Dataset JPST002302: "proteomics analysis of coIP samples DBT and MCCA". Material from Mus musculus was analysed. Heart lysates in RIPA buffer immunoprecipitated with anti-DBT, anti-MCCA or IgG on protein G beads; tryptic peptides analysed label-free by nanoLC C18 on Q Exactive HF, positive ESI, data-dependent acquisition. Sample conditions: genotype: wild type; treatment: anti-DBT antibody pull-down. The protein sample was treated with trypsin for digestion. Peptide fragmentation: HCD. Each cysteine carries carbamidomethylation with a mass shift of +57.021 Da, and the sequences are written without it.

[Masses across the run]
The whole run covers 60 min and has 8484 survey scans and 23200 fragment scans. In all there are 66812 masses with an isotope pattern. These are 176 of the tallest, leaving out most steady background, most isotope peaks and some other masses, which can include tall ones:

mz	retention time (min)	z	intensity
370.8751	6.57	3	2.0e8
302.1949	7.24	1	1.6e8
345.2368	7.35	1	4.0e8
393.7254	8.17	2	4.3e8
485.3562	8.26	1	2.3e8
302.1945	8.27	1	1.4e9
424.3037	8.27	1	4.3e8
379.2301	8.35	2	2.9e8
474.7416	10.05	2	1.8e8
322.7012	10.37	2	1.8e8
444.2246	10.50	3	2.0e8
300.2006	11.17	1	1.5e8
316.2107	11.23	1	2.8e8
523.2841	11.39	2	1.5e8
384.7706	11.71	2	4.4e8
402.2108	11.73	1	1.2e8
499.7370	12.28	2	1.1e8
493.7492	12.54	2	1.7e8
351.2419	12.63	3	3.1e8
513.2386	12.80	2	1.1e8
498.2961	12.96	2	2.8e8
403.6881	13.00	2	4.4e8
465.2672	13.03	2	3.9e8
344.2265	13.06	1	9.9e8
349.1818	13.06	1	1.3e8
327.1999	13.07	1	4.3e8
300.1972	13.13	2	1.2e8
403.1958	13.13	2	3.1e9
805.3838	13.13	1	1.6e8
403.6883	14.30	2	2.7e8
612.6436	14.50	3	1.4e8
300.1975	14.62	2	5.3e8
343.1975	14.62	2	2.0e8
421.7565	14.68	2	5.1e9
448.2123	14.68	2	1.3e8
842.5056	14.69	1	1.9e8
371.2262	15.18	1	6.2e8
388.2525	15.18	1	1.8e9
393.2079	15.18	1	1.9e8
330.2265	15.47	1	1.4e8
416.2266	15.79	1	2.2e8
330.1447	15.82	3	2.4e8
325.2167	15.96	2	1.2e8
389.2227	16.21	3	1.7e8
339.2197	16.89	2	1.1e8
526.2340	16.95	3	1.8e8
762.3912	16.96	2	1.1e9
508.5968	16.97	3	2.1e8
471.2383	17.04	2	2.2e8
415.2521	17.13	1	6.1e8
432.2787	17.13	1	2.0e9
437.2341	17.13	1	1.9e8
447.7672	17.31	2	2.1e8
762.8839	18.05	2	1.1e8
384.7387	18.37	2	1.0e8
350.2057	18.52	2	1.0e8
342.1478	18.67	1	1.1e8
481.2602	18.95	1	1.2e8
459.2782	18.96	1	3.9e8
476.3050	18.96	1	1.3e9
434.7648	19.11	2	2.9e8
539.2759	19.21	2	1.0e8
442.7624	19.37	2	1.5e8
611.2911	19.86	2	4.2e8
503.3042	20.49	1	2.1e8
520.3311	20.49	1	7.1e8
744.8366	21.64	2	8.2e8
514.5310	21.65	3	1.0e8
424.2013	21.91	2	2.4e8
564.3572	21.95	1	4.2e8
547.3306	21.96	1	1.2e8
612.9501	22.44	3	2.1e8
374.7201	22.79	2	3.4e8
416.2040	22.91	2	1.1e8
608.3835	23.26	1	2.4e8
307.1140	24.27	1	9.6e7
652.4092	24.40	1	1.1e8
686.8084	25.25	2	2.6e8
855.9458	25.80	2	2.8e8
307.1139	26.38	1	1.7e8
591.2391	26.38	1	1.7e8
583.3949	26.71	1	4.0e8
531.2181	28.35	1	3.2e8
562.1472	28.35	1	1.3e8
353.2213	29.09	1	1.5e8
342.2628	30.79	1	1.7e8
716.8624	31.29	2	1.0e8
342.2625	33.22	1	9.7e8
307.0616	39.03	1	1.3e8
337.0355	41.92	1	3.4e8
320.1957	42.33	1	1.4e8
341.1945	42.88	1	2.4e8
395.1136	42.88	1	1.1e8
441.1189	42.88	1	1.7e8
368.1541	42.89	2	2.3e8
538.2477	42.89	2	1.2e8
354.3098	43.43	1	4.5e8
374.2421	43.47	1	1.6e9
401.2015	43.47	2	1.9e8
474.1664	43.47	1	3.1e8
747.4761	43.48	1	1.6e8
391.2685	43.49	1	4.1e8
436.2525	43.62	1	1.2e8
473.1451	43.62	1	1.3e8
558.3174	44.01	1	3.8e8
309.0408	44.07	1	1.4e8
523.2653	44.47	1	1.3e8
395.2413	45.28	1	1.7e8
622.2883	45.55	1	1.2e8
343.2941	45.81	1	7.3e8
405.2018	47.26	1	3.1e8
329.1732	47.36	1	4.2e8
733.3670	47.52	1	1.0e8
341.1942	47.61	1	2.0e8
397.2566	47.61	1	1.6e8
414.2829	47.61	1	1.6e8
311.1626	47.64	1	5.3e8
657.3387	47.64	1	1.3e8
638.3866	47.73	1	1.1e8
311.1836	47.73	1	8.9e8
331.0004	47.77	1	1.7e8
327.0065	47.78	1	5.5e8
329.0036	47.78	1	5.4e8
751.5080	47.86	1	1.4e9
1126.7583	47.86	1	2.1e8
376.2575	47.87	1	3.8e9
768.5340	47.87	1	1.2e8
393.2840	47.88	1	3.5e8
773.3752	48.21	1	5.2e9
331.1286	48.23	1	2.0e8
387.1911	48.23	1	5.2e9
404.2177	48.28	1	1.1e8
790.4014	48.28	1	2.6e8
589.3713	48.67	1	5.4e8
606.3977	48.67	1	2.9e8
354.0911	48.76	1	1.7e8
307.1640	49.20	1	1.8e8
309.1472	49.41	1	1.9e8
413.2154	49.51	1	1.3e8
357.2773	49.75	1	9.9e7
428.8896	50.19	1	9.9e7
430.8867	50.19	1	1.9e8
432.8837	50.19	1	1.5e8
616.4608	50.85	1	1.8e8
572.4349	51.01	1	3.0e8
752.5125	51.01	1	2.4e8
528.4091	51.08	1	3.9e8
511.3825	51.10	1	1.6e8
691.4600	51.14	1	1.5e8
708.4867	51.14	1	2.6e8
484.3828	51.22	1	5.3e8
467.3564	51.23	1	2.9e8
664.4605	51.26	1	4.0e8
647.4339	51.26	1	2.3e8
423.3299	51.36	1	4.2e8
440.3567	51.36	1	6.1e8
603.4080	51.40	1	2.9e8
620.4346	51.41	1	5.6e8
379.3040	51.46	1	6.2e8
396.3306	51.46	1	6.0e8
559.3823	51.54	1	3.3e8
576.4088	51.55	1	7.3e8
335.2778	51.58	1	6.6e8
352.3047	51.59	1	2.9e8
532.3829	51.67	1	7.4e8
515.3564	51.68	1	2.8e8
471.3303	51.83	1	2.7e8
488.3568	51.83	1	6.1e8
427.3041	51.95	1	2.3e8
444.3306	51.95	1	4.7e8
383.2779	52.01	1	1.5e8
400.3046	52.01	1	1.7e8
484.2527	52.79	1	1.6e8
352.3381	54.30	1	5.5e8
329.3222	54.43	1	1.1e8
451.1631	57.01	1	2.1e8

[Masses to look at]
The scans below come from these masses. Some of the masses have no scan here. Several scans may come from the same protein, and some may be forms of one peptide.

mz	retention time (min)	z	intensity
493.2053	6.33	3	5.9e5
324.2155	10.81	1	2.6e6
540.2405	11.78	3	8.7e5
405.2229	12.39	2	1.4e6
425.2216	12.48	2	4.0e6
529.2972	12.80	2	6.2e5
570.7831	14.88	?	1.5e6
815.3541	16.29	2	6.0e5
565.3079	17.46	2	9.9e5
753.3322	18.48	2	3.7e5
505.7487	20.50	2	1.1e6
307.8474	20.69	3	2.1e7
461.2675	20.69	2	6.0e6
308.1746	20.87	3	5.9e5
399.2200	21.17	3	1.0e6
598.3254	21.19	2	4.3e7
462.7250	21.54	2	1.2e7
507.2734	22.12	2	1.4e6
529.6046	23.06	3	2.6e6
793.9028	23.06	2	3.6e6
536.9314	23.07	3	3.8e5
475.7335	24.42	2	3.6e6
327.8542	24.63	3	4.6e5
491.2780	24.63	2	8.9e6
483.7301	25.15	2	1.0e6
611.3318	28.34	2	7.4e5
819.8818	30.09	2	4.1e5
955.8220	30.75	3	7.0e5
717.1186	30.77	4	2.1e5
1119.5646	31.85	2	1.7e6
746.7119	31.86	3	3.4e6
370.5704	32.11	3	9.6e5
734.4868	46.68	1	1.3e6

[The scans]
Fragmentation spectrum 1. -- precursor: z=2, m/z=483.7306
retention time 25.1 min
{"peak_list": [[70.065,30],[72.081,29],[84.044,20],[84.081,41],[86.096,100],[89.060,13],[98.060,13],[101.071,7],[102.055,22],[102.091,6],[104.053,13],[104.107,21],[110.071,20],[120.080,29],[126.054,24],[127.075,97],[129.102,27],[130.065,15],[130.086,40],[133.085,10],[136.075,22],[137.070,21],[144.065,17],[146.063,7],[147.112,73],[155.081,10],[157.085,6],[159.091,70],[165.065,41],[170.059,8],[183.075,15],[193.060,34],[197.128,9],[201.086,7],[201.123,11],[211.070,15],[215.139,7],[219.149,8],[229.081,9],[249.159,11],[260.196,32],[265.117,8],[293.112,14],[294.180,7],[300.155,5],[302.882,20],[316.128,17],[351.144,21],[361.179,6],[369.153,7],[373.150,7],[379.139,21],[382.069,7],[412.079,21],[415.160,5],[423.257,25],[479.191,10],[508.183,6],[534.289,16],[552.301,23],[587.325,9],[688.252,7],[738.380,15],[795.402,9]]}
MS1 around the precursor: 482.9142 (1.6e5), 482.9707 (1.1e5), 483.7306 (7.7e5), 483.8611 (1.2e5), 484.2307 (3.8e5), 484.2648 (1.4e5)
Interpreted peaks:
| m/z | ion |
|---|---|
| 147.11 | y1 |
| 260.20 | y2 |
| 423.26 | y3 |
| 552.30 | y4 |
| 738.38 | y5 |
| 795.40 | y6 |
| 229.08 | b2 |
| 415.16 | b3 |
| 129.10 | y1-H2O |
| 130.09 | y1-NH3 |
| 534.29 | y4-H2O |
| 361.18 | y5-NH3(2+) |
| 211.07 | b2-H2O |
| 144.07 | a1 |
| 201.09 | a2 |
| 373.15 | int GWE |
| 479.19 | int WEY |
| 84.04 | imm(E-H2O) |
| 84.08 | imm(K-NH3) |
| 86.10 | imm(L/I) |
| 102.06 | imm(E) |
| 136.08 | imm(Y) |
| 159.09 | imm(W) |
Interpretation: [Acetyl]-EGWEYLK [high]
Protein: MICOS complex subunit MIC13 (Micos13, Q8R404)

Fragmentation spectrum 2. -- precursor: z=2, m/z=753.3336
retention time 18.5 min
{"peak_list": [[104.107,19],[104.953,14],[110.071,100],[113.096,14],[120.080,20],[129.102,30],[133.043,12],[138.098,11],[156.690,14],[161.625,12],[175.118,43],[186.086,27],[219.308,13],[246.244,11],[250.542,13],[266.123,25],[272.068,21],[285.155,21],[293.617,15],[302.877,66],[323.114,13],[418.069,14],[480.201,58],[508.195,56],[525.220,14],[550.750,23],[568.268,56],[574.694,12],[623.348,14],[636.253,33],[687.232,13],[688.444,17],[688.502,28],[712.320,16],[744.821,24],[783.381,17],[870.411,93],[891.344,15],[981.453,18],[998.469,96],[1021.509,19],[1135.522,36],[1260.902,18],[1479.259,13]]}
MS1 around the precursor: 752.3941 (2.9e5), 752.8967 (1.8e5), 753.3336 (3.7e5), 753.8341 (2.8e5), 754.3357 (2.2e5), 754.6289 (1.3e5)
Interpreted peaks:
| m/z | ion |
|---|---|
| 175.12 | y1 |
| 623.35 | y5 |
| 783.38 | y6 |
| 870.41 | y7 |
| 998.47 | y8 |
| 1135.52 | y9 |
| 568.27 | y9(2+) |
| 272.07 | b2 |
| 508.20 | b4 |
| 636.25 | b5 |
| 480.20 | a4 |
| 744.82 | p-NH3(2+) |
| 266.12 | int HQ |
| 525.22 | int CVHQ |
| 110.07 | imm(H) |
| 120.08 | imm(F) |
| 133.04 | imm(C(cam)) |
Interpretation: [Gln->pyro-Glu]-QCVHQSCFTSLR [very high]
Protein: Microfibrillar-associated protein 5 (Mfap5, Q9QZJ6)

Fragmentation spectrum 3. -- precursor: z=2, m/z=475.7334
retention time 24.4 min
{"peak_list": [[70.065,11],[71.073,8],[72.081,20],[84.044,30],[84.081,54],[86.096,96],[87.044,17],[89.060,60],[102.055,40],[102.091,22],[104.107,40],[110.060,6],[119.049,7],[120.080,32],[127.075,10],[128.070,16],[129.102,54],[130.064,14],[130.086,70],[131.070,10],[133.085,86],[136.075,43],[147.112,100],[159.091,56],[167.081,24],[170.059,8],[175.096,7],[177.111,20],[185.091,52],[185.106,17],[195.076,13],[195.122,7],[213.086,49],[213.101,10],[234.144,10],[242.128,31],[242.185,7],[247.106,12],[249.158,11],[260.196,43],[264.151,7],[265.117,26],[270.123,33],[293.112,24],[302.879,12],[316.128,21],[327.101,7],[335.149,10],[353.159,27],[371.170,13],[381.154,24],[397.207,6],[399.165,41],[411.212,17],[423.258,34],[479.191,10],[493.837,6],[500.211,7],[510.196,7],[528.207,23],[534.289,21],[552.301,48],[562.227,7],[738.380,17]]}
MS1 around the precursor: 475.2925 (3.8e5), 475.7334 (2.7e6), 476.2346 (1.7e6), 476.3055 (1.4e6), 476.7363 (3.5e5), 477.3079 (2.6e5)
Compared with scan 1, the neutral mass is about 15.99 Da lighter. Shared peaks include scan 1's y1, y2, y3, y4 and y5. Moved by the same mass: that scan's b2 to 213.09, b3 to 399.17.
Interpreted peaks:
| m/z | ion |
|---|---|
| 147.11 | y1 |
| 260.20 | y2 |
| 423.26 | y3 |
| 552.30 | y4 |
| 738.38 | y5 |
| 213.09 | b2 |
| 399.17 | b3 |
| 528.21 | b4 |
| 129.10 | y1-H2O |
| 130.09 | y1-NH3 |
| 242.19 | y2-H2O |
| 534.29 | y4-H2O |
| 195.08 | b2-H2O |
| 381.15 | b3-H2O |
| 510.20 | b4-H2O |
| 128.07 | a1 |
| 185.09 | a2 |
| 371.17 | a3 |
| 500.21 | a4 |
| 265.12 | int EY-CO |
| 293.11 | int EY |
| 316.13 | int WE |
| 479.19 | int WEY |
| 84.04 | imm(E-H2O) |
| 84.08 | imm(K-NH3) |
| 86.10 | imm(L/I) |
| 102.06 | imm(E) |
| 136.08 | imm(Y) |
| 159.09 | imm(W) |
Interpretation: [Delta:H(2)C(2)]-EGWEYLK [moderate]
Protein: MICOS complex subunit MIC13 (Micos13, Q8R404), if the peptide is right

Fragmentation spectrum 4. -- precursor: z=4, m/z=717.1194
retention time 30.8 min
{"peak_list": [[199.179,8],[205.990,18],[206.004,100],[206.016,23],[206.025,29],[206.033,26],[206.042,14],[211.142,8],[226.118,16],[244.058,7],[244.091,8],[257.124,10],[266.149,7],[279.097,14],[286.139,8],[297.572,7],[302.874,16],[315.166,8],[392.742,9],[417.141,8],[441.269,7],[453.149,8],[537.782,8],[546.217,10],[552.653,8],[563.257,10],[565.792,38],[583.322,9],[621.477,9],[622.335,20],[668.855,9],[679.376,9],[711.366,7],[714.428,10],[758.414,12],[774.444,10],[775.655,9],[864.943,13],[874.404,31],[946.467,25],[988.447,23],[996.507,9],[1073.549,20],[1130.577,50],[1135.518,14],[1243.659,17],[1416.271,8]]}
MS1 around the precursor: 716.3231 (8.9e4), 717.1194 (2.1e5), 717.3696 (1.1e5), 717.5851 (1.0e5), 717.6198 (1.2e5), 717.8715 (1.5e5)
Interpreted peaks:
| m/z | ion |
|---|---|
| 774.44 | y7 |
| 1073.55 | y10 |
| 1130.58 | y11 |
| 565.79 | y11(2+) |
| 1243.66 | y12 |
| 622.34 | y12(2+) |
| 864.94 | y16(2+) |
| 946.47 | y17(2+) |
| 315.17 | b4 |
| 226.12 | b3-H2O |
| 257.12 | int AGGA |
Interpretation: GSVAGGAVYLVYDQELLGPSDKSEAALR [high]
Protein: MICOS complex subunit MIC13 (Micos13, Q8R404)
Likely also present: LALFNPDVSWDR (2+, m/z 716.86): y4 563.26, y7 874.40, y8 988.45, y9 1135.52

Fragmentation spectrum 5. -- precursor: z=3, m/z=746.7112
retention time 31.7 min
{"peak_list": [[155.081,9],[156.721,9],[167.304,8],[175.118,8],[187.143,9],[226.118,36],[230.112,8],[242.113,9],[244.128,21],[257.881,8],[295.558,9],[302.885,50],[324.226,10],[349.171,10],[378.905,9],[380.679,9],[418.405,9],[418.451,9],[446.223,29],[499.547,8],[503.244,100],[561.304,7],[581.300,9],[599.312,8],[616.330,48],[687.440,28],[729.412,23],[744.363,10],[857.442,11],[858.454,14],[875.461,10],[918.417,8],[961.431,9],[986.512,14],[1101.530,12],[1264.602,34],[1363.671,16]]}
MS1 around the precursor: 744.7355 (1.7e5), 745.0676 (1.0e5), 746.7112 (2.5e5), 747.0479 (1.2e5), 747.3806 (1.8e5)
Relative to scan 4, the neutral mass is about 627.34 Da lighter. Shifted by that mass: that scan's y10 to 446.22 (y4 here), y11 to 503.24 (y5 here), y12 to 616.33 (y6 here).
Interpreted peaks:
| m/z | ion |
|---|---|
| 349.17 | y3 |
| 446.22 | y4 |
| 503.24 | y5 |
| 616.33 | y6 |
| 729.41 | y7 |
| 858.45 | y8 |
| 986.51 | y9 |
| 1101.53 | y10 |
| 1264.60 | y11 |
| 1363.67 | y12 |
| 244.13 | b3 |
| 599.31 | b8 |
| 875.46 | b10 |
| 226.12 | b3-H2O |
| 581.30 | b8-H2O |
| 744.36 | b9-H2O |
| 857.44 | b10-H2O |
| 155.08 | int GP |
| 242.11 | int GPS |
Interpretation: GSVAGGAVYLVYDQELLGPSDK [very high]
Protein: MICOS complex subunit MIC13 (Micos13, Q8R404)

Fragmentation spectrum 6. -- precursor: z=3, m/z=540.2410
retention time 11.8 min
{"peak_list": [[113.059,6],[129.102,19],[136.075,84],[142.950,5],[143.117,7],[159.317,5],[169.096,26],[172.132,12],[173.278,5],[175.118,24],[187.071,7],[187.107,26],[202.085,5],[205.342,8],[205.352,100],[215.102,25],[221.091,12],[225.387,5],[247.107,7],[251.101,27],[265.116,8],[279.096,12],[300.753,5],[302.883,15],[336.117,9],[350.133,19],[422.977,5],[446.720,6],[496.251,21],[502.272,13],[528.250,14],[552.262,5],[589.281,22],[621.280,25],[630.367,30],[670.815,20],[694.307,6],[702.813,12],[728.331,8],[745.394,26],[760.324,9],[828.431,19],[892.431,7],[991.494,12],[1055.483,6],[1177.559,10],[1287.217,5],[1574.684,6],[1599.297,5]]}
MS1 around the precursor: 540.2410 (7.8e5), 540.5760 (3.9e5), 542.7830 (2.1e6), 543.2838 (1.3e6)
Interpreted peaks:
| m/z | ion |
|---|---|
| 175.12 | y1 |
| 502.27 | y4 |
| 630.37 | y5 |
| 745.39 | y6 |
| 892.43 | y7 |
| 446.72 | y7(2+) |
| 1055.48 | y8 |
| 528.25 | y8(2+) |
| 621.28 | y10(2+) |
| 702.81 | y11(2+) |
| 760.32 | y12(2+) |
| 215.10 | b2 |
| 828.43 | y7-CH4SO |
| 991.49 | y8-CH4SO |
| 496.25 | y8-CH4SO(2+) |
| 1177.56 | y10-CH4SO |
| 589.28 | y10-CH4SO(2+) |
| 670.82 | y11-CH4SO(2+) |
| 728.33 | y12-CH4SO(2+) |
| 187.11 | a2 |
| 187.07 | int GE |
| 221.09 | int YG |
| 251.10 | int DY-CO |
| 279.10 | int DY |
| 336.12 | int DYG |
| 350.13 | int YGE |
| 136.08 | imm(Y) |
Interpretation: VDYGEYM[Oxidation]DKNNVR [very high]
Protein: Single-stranded DNA-binding protein, mitochondrial (Ssbp1, Q9CYR0)

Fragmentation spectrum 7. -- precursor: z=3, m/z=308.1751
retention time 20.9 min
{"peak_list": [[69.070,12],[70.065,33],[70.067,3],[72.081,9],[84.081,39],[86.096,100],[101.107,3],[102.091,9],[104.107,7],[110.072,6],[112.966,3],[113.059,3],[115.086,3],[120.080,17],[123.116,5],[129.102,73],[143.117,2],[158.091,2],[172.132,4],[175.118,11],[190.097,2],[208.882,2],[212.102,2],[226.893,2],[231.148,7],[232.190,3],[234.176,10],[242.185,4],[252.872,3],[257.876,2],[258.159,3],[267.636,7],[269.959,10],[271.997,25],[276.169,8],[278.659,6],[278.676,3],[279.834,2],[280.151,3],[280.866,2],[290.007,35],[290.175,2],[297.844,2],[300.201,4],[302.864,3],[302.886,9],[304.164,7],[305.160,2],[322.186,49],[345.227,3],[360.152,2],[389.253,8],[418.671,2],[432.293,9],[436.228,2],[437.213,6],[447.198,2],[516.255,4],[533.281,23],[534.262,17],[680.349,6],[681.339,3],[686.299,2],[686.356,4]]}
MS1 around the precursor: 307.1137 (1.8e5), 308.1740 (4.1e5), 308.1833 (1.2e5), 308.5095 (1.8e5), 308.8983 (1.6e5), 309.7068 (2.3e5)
Interpreted peaks:
| m/z | ion |
|---|---|
| 175.12 | y1 |
| 322.19 | y2 |
| 437.21 | y3 |
| 534.26 | y4 |
| 267.64 | y4(2+) |
| 681.34 | y5 |
| 242.19 | b2 |
| 389.25 | b3 |
| 158.09 | y1-NH3 |
| 305.16 | y2-NH3 |
| 516.26 | y4-H2O |
| 360.15 | int FPN[Deamidated] |
| 70.07 | imm(P) |
| 84.08 | imm(K-NH3) |
| 86.10 | imm(L/I) |
| 101.11 | imm(K) |
| 120.08 | imm(F) |
Interpretation: IKFPN[Deamidated]FR [very high]
Protein: MICOS complex subunit MIC13 (Micos13, Q8R404)

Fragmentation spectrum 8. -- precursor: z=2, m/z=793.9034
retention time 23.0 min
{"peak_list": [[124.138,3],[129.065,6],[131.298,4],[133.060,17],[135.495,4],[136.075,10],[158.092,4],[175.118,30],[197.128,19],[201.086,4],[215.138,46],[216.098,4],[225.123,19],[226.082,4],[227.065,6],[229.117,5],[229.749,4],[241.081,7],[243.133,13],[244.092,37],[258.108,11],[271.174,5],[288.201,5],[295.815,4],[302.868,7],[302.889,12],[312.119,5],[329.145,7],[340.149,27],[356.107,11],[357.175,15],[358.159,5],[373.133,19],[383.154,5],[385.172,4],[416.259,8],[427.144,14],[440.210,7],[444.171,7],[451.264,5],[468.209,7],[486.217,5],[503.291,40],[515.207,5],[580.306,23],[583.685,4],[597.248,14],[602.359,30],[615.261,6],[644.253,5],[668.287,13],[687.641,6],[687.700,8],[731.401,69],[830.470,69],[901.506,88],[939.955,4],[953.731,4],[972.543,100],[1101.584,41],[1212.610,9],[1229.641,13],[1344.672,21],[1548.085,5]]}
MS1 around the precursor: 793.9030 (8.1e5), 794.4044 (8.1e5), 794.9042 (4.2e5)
Interpreted peaks:
| m/z | ion |
|---|---|
| 175.12 | y1 |
| 288.20 | y2 |
| 416.26 | y3 |
| 503.29 | y4 |
| 602.36 | y5 |
| 731.40 | y6 |
| 830.47 | y7 |
| 901.51 | y8 |
| 972.54 | y9 |
| 1101.58 | y10 |
| 1229.64 | y11 |
| 1344.67 | y12 |
| 243.13 | b2 |
| 358.16 | b3 |
| 486.22 | b4 |
| 615.26 | b5 |
| 158.09 | y1-NH3 |
| 271.17 | y2-NH3 |
| 1212.61 | y11-NH3 |
| 225.12 | b2-H2O |
| 340.15 | b3-H2O |
| 468.21 | b4-H2O |
| 597.25 | b5-H2O |
| 668.29 | b6-H2O |
| 215.14 | a2 |
| 201.09 | int EA |
| 216.10 | int SQ |
| 229.12 | int ID |
| 244.09 | int DQ |
| 258.11 | int QE |
| 329.15 | int QEA |
| 357.18 | int IDQ |
| 373.13 | int DQE |
| 444.17 | int DQEA |
Interpretation: EIDQEAAVEVSQLR [very high]
Protein: Cytochrome b-c1 complex subunit Rieske, mitochondrial (Uqcrfs1, Q9CR68)

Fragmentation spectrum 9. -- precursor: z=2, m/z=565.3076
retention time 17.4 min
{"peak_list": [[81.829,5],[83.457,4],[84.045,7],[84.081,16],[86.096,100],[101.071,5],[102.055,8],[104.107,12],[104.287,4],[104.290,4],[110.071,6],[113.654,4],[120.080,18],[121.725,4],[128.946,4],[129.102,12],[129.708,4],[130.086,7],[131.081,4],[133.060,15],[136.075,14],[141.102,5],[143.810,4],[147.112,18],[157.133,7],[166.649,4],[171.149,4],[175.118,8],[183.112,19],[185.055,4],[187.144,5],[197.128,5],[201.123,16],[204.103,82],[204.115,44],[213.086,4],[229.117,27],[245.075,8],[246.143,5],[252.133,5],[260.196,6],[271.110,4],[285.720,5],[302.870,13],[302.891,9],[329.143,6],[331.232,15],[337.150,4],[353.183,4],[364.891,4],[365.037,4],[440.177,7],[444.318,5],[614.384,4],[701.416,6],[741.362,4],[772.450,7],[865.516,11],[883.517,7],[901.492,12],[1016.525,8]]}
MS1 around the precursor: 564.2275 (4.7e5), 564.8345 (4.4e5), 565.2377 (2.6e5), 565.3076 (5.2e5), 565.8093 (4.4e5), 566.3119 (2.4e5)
Interpreted peaks:
| m/z | ion |
|---|---|
| 147.11 | y1 |
| 260.20 | y2 |
| 331.23 | y3 |
| 444.32 | y4 |
| 701.42 | y6 |
| 772.45 | y7 |
| 901.49 | y8 |
| 1016.53 | y9 |
| 229.12 | b2 |
| 129.10 | y1-H2O |
| 130.09 | y1-NH3 |
| 201.12 | a2 |
| 329.14 | int AEQ |
| 84.05 | imm(E-H2O) |
| 84.08 | imm(K-NH3) |
| 86.10 | imm(L/I) |
| 101.07 | imm(Q) |
| 102.06 | imm(E) |
Interpretation: LDEAEQLALK [low] or LDEAEQIALK [low]
The sequence fits with Ile and with Leu.
Protein: Myosin-6 (Myh6, Q02566) (or a close relative)

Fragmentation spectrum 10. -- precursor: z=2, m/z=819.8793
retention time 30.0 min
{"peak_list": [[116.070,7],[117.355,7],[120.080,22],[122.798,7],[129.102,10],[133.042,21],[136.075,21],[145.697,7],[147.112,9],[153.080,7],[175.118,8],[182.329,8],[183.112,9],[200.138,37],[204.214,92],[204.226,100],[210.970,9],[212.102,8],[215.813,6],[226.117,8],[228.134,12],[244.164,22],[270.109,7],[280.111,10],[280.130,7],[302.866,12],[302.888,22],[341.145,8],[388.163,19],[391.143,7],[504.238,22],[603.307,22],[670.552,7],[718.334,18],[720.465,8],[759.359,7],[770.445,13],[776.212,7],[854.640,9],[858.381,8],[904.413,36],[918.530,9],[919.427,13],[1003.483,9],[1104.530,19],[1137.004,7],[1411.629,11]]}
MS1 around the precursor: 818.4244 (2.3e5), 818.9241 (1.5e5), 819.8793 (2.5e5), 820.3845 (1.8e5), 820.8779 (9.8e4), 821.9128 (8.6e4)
Interpreted peaks:
| m/z | ion |
|---|---|
| 147.11 | y1 |
| 504.24 | y5 |
| 603.31 | y6 |
| 718.33 | y7 |
| 904.41 | y8 |
| 1003.48 | y9 |
| 1104.53 | y10 |
| 1411.63 | y12 |
| 228.13 | b2 |
| 388.16 | b3 |
| 129.10 | y1-H2O |
| 200.14 | a2 |
| 120.08 | imm(F) |
| 133.04 | imm(C(cam)) |
Interpretation: NICFTVWDVGGQDK [very high]
Protein: ADP-ribosylation factor 5 (Arf5, P84084) (or a close relative)

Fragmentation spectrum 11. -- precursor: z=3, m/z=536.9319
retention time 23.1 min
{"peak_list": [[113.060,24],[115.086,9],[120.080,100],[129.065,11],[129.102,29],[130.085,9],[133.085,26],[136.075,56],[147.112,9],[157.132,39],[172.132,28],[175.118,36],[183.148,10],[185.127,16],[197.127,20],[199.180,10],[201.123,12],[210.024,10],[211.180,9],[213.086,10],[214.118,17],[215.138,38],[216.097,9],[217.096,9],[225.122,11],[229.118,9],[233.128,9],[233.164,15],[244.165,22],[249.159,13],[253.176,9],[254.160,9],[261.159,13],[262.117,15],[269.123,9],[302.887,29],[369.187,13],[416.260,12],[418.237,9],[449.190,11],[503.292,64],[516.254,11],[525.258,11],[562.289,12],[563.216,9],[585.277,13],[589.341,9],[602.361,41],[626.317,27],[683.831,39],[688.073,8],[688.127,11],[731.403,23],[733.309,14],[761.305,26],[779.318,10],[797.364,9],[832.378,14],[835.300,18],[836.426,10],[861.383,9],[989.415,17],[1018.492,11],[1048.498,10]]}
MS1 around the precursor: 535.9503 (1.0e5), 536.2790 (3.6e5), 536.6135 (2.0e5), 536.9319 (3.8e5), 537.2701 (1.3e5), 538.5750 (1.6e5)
Relative to scan 8, this peptide measures about 21.98 Da heavier. Shared peaks include that scan's y1, y3, y4, y5 and y6.
Interpreted peaks:
| m/z | ion |
|---|---|
| 175.12 | y1 |
| 416.26 | y3 |
| 503.29 | y4 |
| 602.36 | y5 |
| 731.40 | y6 |
| 562.29 | y10(2+) |
| 626.32 | y11(2+) |
| 683.83 | y12(2+) |
| 779.32 | b7 |
| 225.12 | b2-H2O |
| 761.31 | b7-H2O |
| 989.42 | b9-H2O |
| 215.14 | a2 |
Interpretation: EIDQEAAVEVSQLR with a sodium ion in place of a proton (+21.982 Da); the site is not settled [high]
Protein: Cytochrome b-c1 complex subunit Rieske, mitochondrial (Uqcrfs1, Q9CR68)

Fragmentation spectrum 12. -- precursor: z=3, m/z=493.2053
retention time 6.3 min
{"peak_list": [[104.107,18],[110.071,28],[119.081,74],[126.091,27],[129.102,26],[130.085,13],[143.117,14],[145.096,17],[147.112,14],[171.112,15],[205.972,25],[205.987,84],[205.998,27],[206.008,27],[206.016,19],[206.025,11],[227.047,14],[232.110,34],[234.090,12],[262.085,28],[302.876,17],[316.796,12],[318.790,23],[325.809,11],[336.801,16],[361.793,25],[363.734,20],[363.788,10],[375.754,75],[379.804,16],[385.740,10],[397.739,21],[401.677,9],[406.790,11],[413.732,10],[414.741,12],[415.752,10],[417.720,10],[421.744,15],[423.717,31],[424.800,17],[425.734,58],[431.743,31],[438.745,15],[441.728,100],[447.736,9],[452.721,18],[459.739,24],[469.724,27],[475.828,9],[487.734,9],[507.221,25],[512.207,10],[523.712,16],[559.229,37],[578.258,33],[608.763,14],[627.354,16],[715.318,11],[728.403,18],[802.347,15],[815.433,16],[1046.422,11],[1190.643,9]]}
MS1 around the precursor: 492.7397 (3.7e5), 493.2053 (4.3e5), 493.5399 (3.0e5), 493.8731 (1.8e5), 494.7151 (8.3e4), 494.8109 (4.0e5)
Interpreted peaks:
| m/z | ion |
|---|---|
| 147.11 | y1 |
| 507.22 | y4 |
| 578.26 | y5 |
| 715.32 | y6 |
| 802.35 | y7 |
| 401.68 | y7(2+) |
| 1046.42 | y9 |
| 523.71 | y9(2+) |
| 559.23 | y10(2+) |
| 608.76 | y11(2+) |
| 262.09 | b2 |
| 129.10 | y1-H2O |
| 130.09 | y1-NH3 |
| 234.09 | a2 |
| 110.07 | imm(H) |
Interpretation: TCVADESHAGCE[Methyl]K [high]
Protein: Albumin (ALB, P02769, Bos taurus), a common contaminant

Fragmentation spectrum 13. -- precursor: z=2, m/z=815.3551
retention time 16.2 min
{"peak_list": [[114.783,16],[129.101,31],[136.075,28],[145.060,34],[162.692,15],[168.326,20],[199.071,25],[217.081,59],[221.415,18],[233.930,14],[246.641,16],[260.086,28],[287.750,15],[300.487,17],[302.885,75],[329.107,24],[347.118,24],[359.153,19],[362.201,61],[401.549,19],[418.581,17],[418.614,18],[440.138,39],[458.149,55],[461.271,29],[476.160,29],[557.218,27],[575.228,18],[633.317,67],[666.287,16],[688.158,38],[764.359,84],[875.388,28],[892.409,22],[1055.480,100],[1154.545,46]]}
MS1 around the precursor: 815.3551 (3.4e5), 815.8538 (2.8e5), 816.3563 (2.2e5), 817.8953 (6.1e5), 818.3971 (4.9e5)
Interpreted peaks:
| m/z | ion |
|---|---|
| 362.20 | y3 |
| 461.27 | y4 |
| 633.32 | y6 |
| 764.36 | y7 |
| 892.41 | y8 |
| 1055.48 | y9 |
| 1154.55 | y10 |
| 145.06 | b2 |
| 260.09 | b3 |
| 347.12 | b4 |
| 476.16 | b5 |
| 575.23 | b6 |
| 129.10 | y1-H2O |
| 875.39 | y8-NH3 |
| 329.11 | b4-H2O |
| 458.15 | b5-H2O |
| 557.22 | b6-H2O |
| 199.07 | int SE-H2O |
| 217.08 | int SE |
| 359.15 | int GDVS |
| 136.08 | imm(Y) |
Interpretation: SGDSEVYQMGDVSQK [very high]
Protein: Single-stranded DNA-binding protein, mitochondrial (Ssbp1, Q9CYR0)

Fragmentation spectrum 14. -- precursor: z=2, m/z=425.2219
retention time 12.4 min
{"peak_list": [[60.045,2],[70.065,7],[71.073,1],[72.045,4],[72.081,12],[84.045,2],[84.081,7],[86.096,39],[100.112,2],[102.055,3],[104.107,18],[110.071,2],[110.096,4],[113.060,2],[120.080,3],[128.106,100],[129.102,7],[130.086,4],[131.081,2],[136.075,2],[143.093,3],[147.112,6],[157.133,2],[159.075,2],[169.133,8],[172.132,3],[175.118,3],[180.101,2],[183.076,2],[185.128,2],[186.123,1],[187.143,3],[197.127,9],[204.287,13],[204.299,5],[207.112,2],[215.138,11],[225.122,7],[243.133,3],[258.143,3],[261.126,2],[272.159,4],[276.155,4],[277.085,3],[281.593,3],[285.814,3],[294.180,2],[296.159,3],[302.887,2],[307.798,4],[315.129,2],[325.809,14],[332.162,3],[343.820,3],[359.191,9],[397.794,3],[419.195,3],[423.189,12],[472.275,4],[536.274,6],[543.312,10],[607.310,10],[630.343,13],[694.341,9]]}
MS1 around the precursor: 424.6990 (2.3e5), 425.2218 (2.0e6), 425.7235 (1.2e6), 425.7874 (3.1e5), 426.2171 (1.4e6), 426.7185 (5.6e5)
Interpreted peaks:
| m/z | ion |
|---|---|
| 147.11 | y1 |
| 276.16 | y2 |
| 423.19 | y3 |
| 536.27 | y4 |
| 607.31 | y5 |
| 694.34 | y6 |
| 243.13 | b2 |
| 129.10 | y1-H2O |
| 130.09 | y1-NH3 |
| 258.14 | y2-H2O |
| 359.19 | y3-CH4SO |
| 472.28 | y4-CH4SO |
| 543.31 | y5-CH4SO |
| 630.34 | y6-CH4SO |
| 225.12 | b2-H2O |
| 296.16 | b3-H2O |
| 128.11 | a1 |
| 215.14 | a2 |
| 131.08 | int SA-CO |
| 157.13 | int AI-CO |
| 159.08 | int SA |
| 185.13 | int AI |
| 261.13 | int IM[Oxidation] |
| 272.16 | int SAI |
| 277.09 | int M[Oxidation]E |
| 332.16 | int AIM[Oxidation] |
| 419.20 | int SAIM[Oxidation] |
| 60.05 | imm(S) |
| 84.05 | imm(E-H2O) |
| 84.08 | imm(K-NH3) |
| 86.10 | imm(L/I) |
| 102.06 | imm(E) |
Interpretation: [Acetyl]-LSAIM[Oxidation]EK [high]
Protein: Adenylate kinase isoenzyme 1 (Ak1, Q9R0Y5)

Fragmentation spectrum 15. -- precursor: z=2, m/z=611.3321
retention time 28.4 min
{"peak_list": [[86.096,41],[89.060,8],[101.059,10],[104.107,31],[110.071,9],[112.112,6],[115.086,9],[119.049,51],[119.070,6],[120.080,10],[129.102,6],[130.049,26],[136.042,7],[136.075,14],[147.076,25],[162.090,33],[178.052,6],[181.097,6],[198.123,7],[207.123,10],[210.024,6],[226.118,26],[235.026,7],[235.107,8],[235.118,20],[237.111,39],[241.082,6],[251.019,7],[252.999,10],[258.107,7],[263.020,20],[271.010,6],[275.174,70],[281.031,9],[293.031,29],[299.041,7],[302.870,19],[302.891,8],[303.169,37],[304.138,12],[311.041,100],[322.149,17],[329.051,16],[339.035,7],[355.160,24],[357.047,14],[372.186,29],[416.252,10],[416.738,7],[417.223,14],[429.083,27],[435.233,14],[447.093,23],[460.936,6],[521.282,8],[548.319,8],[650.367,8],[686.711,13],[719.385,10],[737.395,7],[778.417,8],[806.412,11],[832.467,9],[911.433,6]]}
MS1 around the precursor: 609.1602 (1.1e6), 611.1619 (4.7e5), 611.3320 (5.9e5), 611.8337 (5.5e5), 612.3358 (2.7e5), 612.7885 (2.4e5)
Interpreted peaks:
| m/z | ion |
|---|---|
| 147.08 | y1 |
| 372.19 | y3 |
| 806.41 | y7 |
| 303.17 | b2 |
| 416.25 | b3 |
| 650.37 | b5 |
| 737.40 | b6 |
| 130.05 | y1-NH3 |
| 258.11 | y2-NH3 |
| 355.16 | y3-NH3 |
| 719.39 | b6-H2O |
| 832.47 | b7-H2O |
| 416.74 | b7-H2O(2+) |
| 112.11 | a1 |
| 275.17 | a2 |
| 304.14 | int PHS-H2O |
| 322.15 | int PHS |
| 435.23 | int LPHS |
| 86.10 | imm(L/I) |
| 110.07 | imm(H) |
| 136.08 | imm(Y) |
Interpretation: [Delta:H(2)C(2)]-IYLPHSLPQQ [high]
Protein: ATP synthase F(0) complex subunit 8 (Mtatp8, P03930)

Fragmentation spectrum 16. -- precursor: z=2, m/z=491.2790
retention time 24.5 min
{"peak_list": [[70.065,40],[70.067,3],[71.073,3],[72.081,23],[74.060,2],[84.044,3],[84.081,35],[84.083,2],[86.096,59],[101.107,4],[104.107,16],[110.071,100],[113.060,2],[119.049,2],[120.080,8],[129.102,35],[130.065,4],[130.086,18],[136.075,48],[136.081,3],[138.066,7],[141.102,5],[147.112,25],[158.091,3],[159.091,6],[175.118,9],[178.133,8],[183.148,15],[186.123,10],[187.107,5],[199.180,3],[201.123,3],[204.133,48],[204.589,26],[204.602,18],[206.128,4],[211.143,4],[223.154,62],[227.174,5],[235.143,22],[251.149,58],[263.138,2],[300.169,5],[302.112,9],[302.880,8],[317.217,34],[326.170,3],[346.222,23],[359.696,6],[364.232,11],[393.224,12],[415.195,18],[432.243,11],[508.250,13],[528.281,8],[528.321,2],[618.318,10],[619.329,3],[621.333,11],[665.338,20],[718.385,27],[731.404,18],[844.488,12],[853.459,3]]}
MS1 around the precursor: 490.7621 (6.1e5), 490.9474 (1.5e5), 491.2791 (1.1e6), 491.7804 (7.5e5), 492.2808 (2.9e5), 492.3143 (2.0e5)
Interpreted peaks:
| m/z | ion |
|---|---|
| 147.11 | y1 |
| 204.13 | y2 |
| 317.22 | y3 |
| 432.24 | y4 |
| 618.32 | y5 |
| 731.40 | y6 |
| 844.49 | y7 |
| 251.15 | b2 |
| 364.23 | b3 |
| 665.34 | b5 |
| 129.10 | y1-H2O |
| 130.09 | y1-NH3 |
| 186.12 | y2-H2O |
| 187.11 | y2-NH3 |
| 346.22 | b3-H2O |
| 223.15 | a2 |
| 199.18 | int LL-CO |
| 227.17 | int LL |
| 300.17 | int LW |
| 302.11 | int WD |
| 415.20 | int LWD |
| 528.28 | int LLWD |
| 84.08 | imm(K-NH3) |
| 86.10 | imm(L/I) |
| 101.11 | imm(K) |
| 110.07 | imm(H) |
| 159.09 | imm(W) |
Interpretation: HLLWDLGK [very high]
Protein: Succinate dehydrogenase cytochrome b560 subunit, mitochondrial (Sdhc, Q9CZB0)

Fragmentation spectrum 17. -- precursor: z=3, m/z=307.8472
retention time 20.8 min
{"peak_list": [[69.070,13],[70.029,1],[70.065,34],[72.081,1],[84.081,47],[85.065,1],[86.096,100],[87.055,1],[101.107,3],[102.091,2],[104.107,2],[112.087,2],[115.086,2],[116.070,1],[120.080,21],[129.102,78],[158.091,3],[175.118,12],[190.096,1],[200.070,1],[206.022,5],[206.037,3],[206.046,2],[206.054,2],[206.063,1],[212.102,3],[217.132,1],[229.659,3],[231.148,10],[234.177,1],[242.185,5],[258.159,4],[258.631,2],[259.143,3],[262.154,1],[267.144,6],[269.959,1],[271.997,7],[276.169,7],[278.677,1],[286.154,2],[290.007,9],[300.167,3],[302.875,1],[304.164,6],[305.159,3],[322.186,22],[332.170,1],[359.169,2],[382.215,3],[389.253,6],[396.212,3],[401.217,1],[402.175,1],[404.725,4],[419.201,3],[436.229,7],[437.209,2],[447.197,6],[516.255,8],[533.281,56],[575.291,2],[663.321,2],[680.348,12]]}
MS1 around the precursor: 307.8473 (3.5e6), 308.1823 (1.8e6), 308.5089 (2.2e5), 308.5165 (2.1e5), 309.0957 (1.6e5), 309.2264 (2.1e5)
Against scan 7, this peptide measures about 0.98 Da lighter. Recurring here: scan 7's b2, b3, y1 and y2. Moved by the same mass, divided by the ion's charge: scan 7's y3 to 436.23, y4 to 533.28, y4(2+) to 267.14, y5 to 680.35.
Interpreted peaks:
| m/z | ion |
|---|---|
| 175.12 | y1 |
| 322.19 | y2 |
| 436.23 | y3 |
| 533.28 | y4 |
| 267.14 | y4(2+) |
| 680.35 | y5 |
| 404.73 | y6(2+) |
| 242.19 | b2 |
| 389.25 | b3 |
| 158.09 | y1-NH3 |
| 305.16 | y2-NH3 |
| 419.20 | y3-NH3 |
| 516.26 | y4-NH3 |
| 258.63 | y4-NH3(2+) |
| 663.32 | y5-NH3 |
| 396.21 | y6-NH3(2+) |
| 212.10 | int PN |
| 276.17 | int KF |
| 359.17 | int FPN |
| 70.07 | imm(P) |
| 84.08 | imm(K-NH3) |
| 86.10 | imm(L/I) |
| 87.06 | imm(N) |
| 101.11 | imm(K) |
| 112.09 | imm(R-NH3) |
| 120.08 | imm(F) |
Interpretation: IKFPNFR [very high]
Protein: MICOS complex subunit MIC13 (Micos13, Q8R404)

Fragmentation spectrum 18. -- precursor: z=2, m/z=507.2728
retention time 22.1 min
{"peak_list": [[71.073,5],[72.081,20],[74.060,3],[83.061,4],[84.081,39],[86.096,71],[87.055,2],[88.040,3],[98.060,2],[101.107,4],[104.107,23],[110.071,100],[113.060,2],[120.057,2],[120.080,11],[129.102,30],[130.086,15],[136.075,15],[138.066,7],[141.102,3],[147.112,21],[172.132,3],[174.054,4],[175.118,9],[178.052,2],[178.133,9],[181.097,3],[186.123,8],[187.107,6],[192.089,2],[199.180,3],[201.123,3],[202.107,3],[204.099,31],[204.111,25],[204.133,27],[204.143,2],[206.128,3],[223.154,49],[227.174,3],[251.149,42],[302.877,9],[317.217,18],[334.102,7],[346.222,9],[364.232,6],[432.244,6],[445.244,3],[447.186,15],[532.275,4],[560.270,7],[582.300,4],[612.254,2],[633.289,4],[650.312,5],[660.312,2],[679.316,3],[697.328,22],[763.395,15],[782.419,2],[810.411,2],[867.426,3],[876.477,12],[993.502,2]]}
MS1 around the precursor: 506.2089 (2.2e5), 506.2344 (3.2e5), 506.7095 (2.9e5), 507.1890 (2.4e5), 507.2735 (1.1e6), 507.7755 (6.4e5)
Against scan 16, the neutral mass is about 31.99 Da heavier. Shared peaks include scan 16's b2, b3, y1, y2, y3 and y4. Moved by the same mass: that scan's b5 to 697.33, y5 to 650.31, y6 to 763.40, y7 to 876.48.
Interpreted peaks:
| m/z | ion |
|---|---|
| 147.11 | y1 |
| 204.13 | y2 |
| 317.22 | y3 |
| 432.24 | y4 |
| 650.31 | y5 |
| 763.40 | y6 |
| 876.48 | y7 |
| 251.15 | b2 |
| 364.23 | b3 |
| 582.30 | b4 |
| 697.33 | b5 |
| 810.41 | b6 |
| 867.43 | b7 |
| 129.10 | y1-H2O |
| 130.09 | y1-NH3 |
| 186.12 | y2-H2O |
| 187.11 | y2-NH3 |
| 633.29 | y5-NH3 |
| 346.22 | b3-H2O |
| 679.32 | b5-H2O |
| 223.15 | a2 |
| 782.42 | a6 |
| 199.18 | int LL-CO |
| 227.17 | int LL |
| 334.10 | int W[Dioxidation]D |
| 445.24 | int LLW[Dioxidation] |
| 447.19 | int LW[Dioxidation]D |
| 560.27 | int LLW[Dioxidation]D |
| 84.08 | imm(K-NH3) |
| 86.10 | imm(L/I) |
| 88.04 | imm(D) |
| 101.11 | imm(K) |
| 110.07 | imm(H) |
Interpretation: HLLW[Dioxidation]DLGK [high]
Protein: Succinate dehydrogenase cytochrome b560 subunit, mitochondrial (Sdhc, Q9CZB0)

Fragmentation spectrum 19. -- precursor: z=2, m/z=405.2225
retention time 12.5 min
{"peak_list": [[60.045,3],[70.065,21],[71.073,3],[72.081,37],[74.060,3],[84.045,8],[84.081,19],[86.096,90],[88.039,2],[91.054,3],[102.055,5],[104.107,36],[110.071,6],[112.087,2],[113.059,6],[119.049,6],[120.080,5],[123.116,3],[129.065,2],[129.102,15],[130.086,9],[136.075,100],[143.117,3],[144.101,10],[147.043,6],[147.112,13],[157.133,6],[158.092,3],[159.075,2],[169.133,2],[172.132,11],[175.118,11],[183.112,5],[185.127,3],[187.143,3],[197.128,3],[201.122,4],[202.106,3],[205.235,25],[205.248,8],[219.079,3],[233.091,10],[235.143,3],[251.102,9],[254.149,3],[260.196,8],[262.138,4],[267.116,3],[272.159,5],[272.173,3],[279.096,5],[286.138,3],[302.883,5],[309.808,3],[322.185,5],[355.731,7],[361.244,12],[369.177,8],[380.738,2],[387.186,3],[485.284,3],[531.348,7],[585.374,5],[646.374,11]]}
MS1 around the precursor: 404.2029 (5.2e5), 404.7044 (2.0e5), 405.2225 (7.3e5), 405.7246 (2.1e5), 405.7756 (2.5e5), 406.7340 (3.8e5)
Interpreted peaks:
| m/z | ion |
|---|---|
| 147.11 | y1 |
| 260.20 | y2 |
| 361.24 | y3 |
| 531.35 | y5 |
| 646.37 | y6 |
| 279.10 | b2 |
| 129.10 | y1-H2O |
| 130.09 | y1-NH3 |
| 251.10 | a2 |
| 183.11 | int VT-H2O |
| 201.12 | int VT |
| 254.15 | int AVT-H2O |
| 272.16 | int AVT |
| 286.14 | int DAV |
| 387.19 | int DAVT |
| 72.08 | imm(V) |
| 74.06 | imm(T) |
| 84.08 | imm(K-NH3) |
| 86.10 | imm(L/I) |
| 88.04 | imm(D) |
| 136.08 | imm(Y) |
Interpretation: YDAVTIK [high]
Protein: Cytochrome c oxidase assembly protein COX16 homolog, mitochondrial (Cox16, Q9CR63)

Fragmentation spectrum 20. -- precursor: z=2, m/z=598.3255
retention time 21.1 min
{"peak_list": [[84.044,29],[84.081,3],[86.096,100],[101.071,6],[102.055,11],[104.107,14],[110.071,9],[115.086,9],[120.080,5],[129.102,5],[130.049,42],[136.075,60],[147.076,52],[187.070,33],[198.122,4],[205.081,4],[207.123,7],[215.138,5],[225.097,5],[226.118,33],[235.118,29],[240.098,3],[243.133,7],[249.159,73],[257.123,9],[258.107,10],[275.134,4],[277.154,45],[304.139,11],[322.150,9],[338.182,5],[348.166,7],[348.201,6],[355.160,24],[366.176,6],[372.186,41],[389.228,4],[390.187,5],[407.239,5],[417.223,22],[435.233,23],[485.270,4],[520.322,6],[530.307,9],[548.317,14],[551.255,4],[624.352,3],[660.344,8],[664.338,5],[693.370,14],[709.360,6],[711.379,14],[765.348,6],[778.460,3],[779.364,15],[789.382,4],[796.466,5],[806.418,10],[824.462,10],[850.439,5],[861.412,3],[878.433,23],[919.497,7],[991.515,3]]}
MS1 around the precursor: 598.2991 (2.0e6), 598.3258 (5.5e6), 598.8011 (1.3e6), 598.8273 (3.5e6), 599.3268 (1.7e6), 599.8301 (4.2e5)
Against scan 15, the neutral mass is about 26.01 Da lighter. The peaks in common include that scan's y1, y3 and y7. Moved by the same mass: that scan's b2 to 277.15, b5 to 624.35, b6 to 711.38.
Interpreted peaks:
| m/z | ion |
|---|---|
| 147.08 | y1 |
| 275.13 | y2 |
| 372.19 | y3 |
| 485.27 | y4 |
| 709.36 | y6 |
| 806.42 | y7 |
| 919.50 | y8 |
| 277.15 | b2 |
| 624.35 | b5 |
| 711.38 | b6 |
| 824.46 | b7 |
| 130.05 | y1-NH3 |
| 257.12 | y2-H2O |
| 258.11 | y2-NH3 |
| 355.16 | y3-NH3 |
| 789.38 | y7-NH3 |
| 693.37 | b6-H2O |
| 249.16 | a2 |
| 796.47 | a7 |
| 198.12 | int PQ-CO |
| 207.12 | int PH-CO |
| 225.10 | int HS |
| 226.12 | int PQ |
| 235.12 | int PH |
| 304.14 | int PHS-H2O |
| 322.15 | int PHS |
| 338.18 | int HSL |
| 348.20 | int LPH |
| 435.23 | int LPHS |
| 660.34 | int PHSLPQ |
| 84.04 | imm(Q-NH3) |
| 86.10 | imm(L/I) |
| 101.07 | imm(Q) |
| 110.07 | imm(H) |
| 136.08 | imm(Y) |
Interpretation: IYLPHSLPQQ [very high]
Protein: ATP synthase F(0) complex subunit 8 (Mtatp8, P03930)

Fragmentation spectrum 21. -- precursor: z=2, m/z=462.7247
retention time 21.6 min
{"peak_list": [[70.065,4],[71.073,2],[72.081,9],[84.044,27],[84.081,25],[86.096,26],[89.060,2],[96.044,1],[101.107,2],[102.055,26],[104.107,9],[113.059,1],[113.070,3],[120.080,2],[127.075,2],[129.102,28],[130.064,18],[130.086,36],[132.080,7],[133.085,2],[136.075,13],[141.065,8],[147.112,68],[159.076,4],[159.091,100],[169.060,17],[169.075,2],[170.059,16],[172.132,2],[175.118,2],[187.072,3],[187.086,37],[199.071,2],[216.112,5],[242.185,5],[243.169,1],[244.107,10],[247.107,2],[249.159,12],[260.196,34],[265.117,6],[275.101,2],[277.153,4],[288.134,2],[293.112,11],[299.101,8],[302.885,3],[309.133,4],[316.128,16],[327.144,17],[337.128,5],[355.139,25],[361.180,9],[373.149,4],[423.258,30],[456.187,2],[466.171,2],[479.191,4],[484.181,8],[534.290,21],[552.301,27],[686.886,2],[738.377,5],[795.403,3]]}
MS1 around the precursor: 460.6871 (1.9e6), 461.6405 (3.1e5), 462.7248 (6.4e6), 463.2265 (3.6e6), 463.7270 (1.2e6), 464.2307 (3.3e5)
Against scan 1, this peptide measures about 42.01 Da lighter. Recurring here: that scan's y1, y2, y3, y4, y5 and y6. Moved by the same mass: scan 1's b2 to 187.07, b3 to 373.15.
Interpreted peaks:
| m/z | ion |
|---|---|
| 147.11 | y1 |
| 260.20 | y2 |
| 423.26 | y3 |
| 552.30 | y4 |
| 738.38 | y5 |
| 795.40 | y6 |
| 187.07 | b2 |
| 373.15 | b3 |
| 129.10 | y1-H2O |
| 130.09 | y1-NH3 |
| 242.19 | y2-H2O |
| 243.17 | y2-NH3 |
| 534.29 | y4-H2O |
| 361.18 | y5-NH3(2+) |
| 169.06 | b2-H2O |
| 355.14 | b3-H2O |
| 484.18 | b4-H2O |
| 102.06 | a1 |
| 159.08 | a2 |
| 216.11 | int GW-CO |
| 244.11 | int GW |
| 249.16 | int YL-CO |
| 265.12 | int EY-CO |
| 275.10 | int EY-H2O |
| 277.15 | int YL |
| 288.13 | int WE-CO |
| 293.11 | int EY |
| 316.13 | int WE |
| 479.19 | int WEY |
| 84.04 | imm(E-H2O) |
| 84.08 | imm(K-NH3) |
| 86.10 | imm(L/I) |
| 101.11 | imm(K) |
| 136.08 | imm(Y) |
| 159.09 | imm(W) |
Interpretation: EGWEYLK [very high]
Protein: MICOS complex subunit MIC13 (Micos13, Q8R404)

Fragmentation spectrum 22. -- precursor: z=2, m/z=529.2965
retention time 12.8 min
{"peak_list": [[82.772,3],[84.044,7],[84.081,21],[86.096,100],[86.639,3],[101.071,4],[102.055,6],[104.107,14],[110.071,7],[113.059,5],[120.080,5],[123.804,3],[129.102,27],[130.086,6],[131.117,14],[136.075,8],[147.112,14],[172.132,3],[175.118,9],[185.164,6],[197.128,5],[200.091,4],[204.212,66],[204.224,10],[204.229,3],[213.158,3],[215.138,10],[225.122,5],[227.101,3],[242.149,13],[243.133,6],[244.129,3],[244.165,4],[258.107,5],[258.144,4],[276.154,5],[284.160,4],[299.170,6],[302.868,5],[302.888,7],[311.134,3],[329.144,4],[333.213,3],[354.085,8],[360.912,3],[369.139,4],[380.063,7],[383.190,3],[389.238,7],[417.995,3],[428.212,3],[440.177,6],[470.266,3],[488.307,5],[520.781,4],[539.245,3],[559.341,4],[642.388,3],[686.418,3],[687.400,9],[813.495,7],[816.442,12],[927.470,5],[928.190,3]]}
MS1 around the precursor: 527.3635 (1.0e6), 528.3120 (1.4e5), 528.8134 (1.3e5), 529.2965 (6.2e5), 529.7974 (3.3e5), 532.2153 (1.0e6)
Interpreted peaks:
| m/z | ion |
|---|---|
| 147.11 | y1 |
| 276.15 | y2 |
| 389.24 | y3 |
| 488.31 | y4 |
| 559.34 | y5 |
| 687.40 | y7 |
| 816.44 | y8 |
| 242.15 | b2 |
| 428.21 | b4 |
| 129.10 | y1-H2O |
| 130.09 | y1-NH3 |
| 258.14 | y2-H2O |
| 927.47 | y9-NH3 |
| 225.12 | b2-NH3 |
| 520.78 | p-NH3(2+) |
| 258.11 | int EGA |
| 299.17 | int GAAV |
| 329.14 | int EGAA |
| 84.04 | imm(E-H2O) |
| 84.08 | imm(K-NH3) |
| 86.10 | imm(L/I) |
| 101.07 | imm(Q) |
| 102.06 | imm(E) |
Interpretation: IQEGAAVLEK [very high]
Protein: ADP-ribosylation factor (Arf4, Q9DD04)

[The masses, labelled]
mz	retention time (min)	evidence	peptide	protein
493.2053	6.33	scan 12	TCVADESHAGCE[Methyl]K	ALB of Bos taurus, a contaminant
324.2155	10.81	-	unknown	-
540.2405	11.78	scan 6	VDYGEYM[Oxidation]DKNNVR	Ssbp1
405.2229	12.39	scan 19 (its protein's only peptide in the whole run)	YDAVTIK	Cox16 (rests on one peptide)
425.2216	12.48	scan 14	[Acetyl]-LSAIM[Oxidation]EK	Ak1
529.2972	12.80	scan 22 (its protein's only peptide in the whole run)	IQEGAAVLEK	Arf4 (rests on one peptide)
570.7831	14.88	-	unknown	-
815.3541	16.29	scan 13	SGDSEVYQMGDVSQK	Ssbp1
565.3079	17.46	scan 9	LDEAEQLALK (I or L uncertain)	Myh6 (or a close relative)
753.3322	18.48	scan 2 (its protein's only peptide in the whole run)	[Gln->pyro-Glu]-QCVHQSCFTSLR	Mfap5 (rests on one peptide)
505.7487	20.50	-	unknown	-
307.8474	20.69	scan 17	IKFPNFR	Micos13
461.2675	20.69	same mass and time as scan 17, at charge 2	IKFPNFR	Micos13
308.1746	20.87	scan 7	IKFPN[Deamidated]FR	Micos13
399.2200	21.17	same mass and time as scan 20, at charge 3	IYLPHSLPQQ	Mtatp8
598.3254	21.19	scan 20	IYLPHSLPQQ	Mtatp8
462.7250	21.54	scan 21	EGWEYLK	Micos13
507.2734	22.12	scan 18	HLLW[Dioxidation]DLGK	Sdhc
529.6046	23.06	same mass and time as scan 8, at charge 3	EIDQEAAVEVSQLR	Uqcrfs1
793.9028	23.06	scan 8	EIDQEAAVEVSQLR	Uqcrfs1
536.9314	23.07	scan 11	EIDQEAAVEVSQLR with a sodium ion in place of a proton (+21.982 Da); the site is not settled	Uqcrfs1
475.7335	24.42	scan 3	[Delta:H(2)C(2)]-EGWEYLK (uncertain)	Micos13, if the peptide is right
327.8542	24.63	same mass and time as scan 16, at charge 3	HLLWDLGK	Sdhc
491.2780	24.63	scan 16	HLLWDLGK	Sdhc
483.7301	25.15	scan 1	[Acetyl]-EGWEYLK	Micos13
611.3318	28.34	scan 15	[Delta:H(2)C(2)]-IYLPHSLPQQ	Mtatp8
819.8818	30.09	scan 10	NICFTVWDVGGQDK	Arf5 (or a close relative)
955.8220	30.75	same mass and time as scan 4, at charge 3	GSVAGGAVYLVYDQELLGPSDKSEAALR	Micos13
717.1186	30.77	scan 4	GSVAGGAVYLVYDQELLGPSDKSEAALR	Micos13
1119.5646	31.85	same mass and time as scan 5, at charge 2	GSVAGGAVYLVYDQELLGPSDK	Micos13
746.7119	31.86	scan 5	GSVAGGAVYLVYDQELLGPSDK	Micos13
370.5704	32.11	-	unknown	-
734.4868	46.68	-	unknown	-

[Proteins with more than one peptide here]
- Scans 1, 4, 5, 7, 17 and 21: 4 peptides of MICOS complex subunit MIC13 (Micos13, Q8R404). These scans cover residues 15-42, 76-82 and 109-115 of its 119 residues. Scan 3 may belong here too.
- Scans 6 and 13: 2 peptides of Single-stranded DNA-binding protein, mitochondrial (Ssbp1, Q9CYR0). These scans cover residues 67-81 and 114-126 of its 152 residues.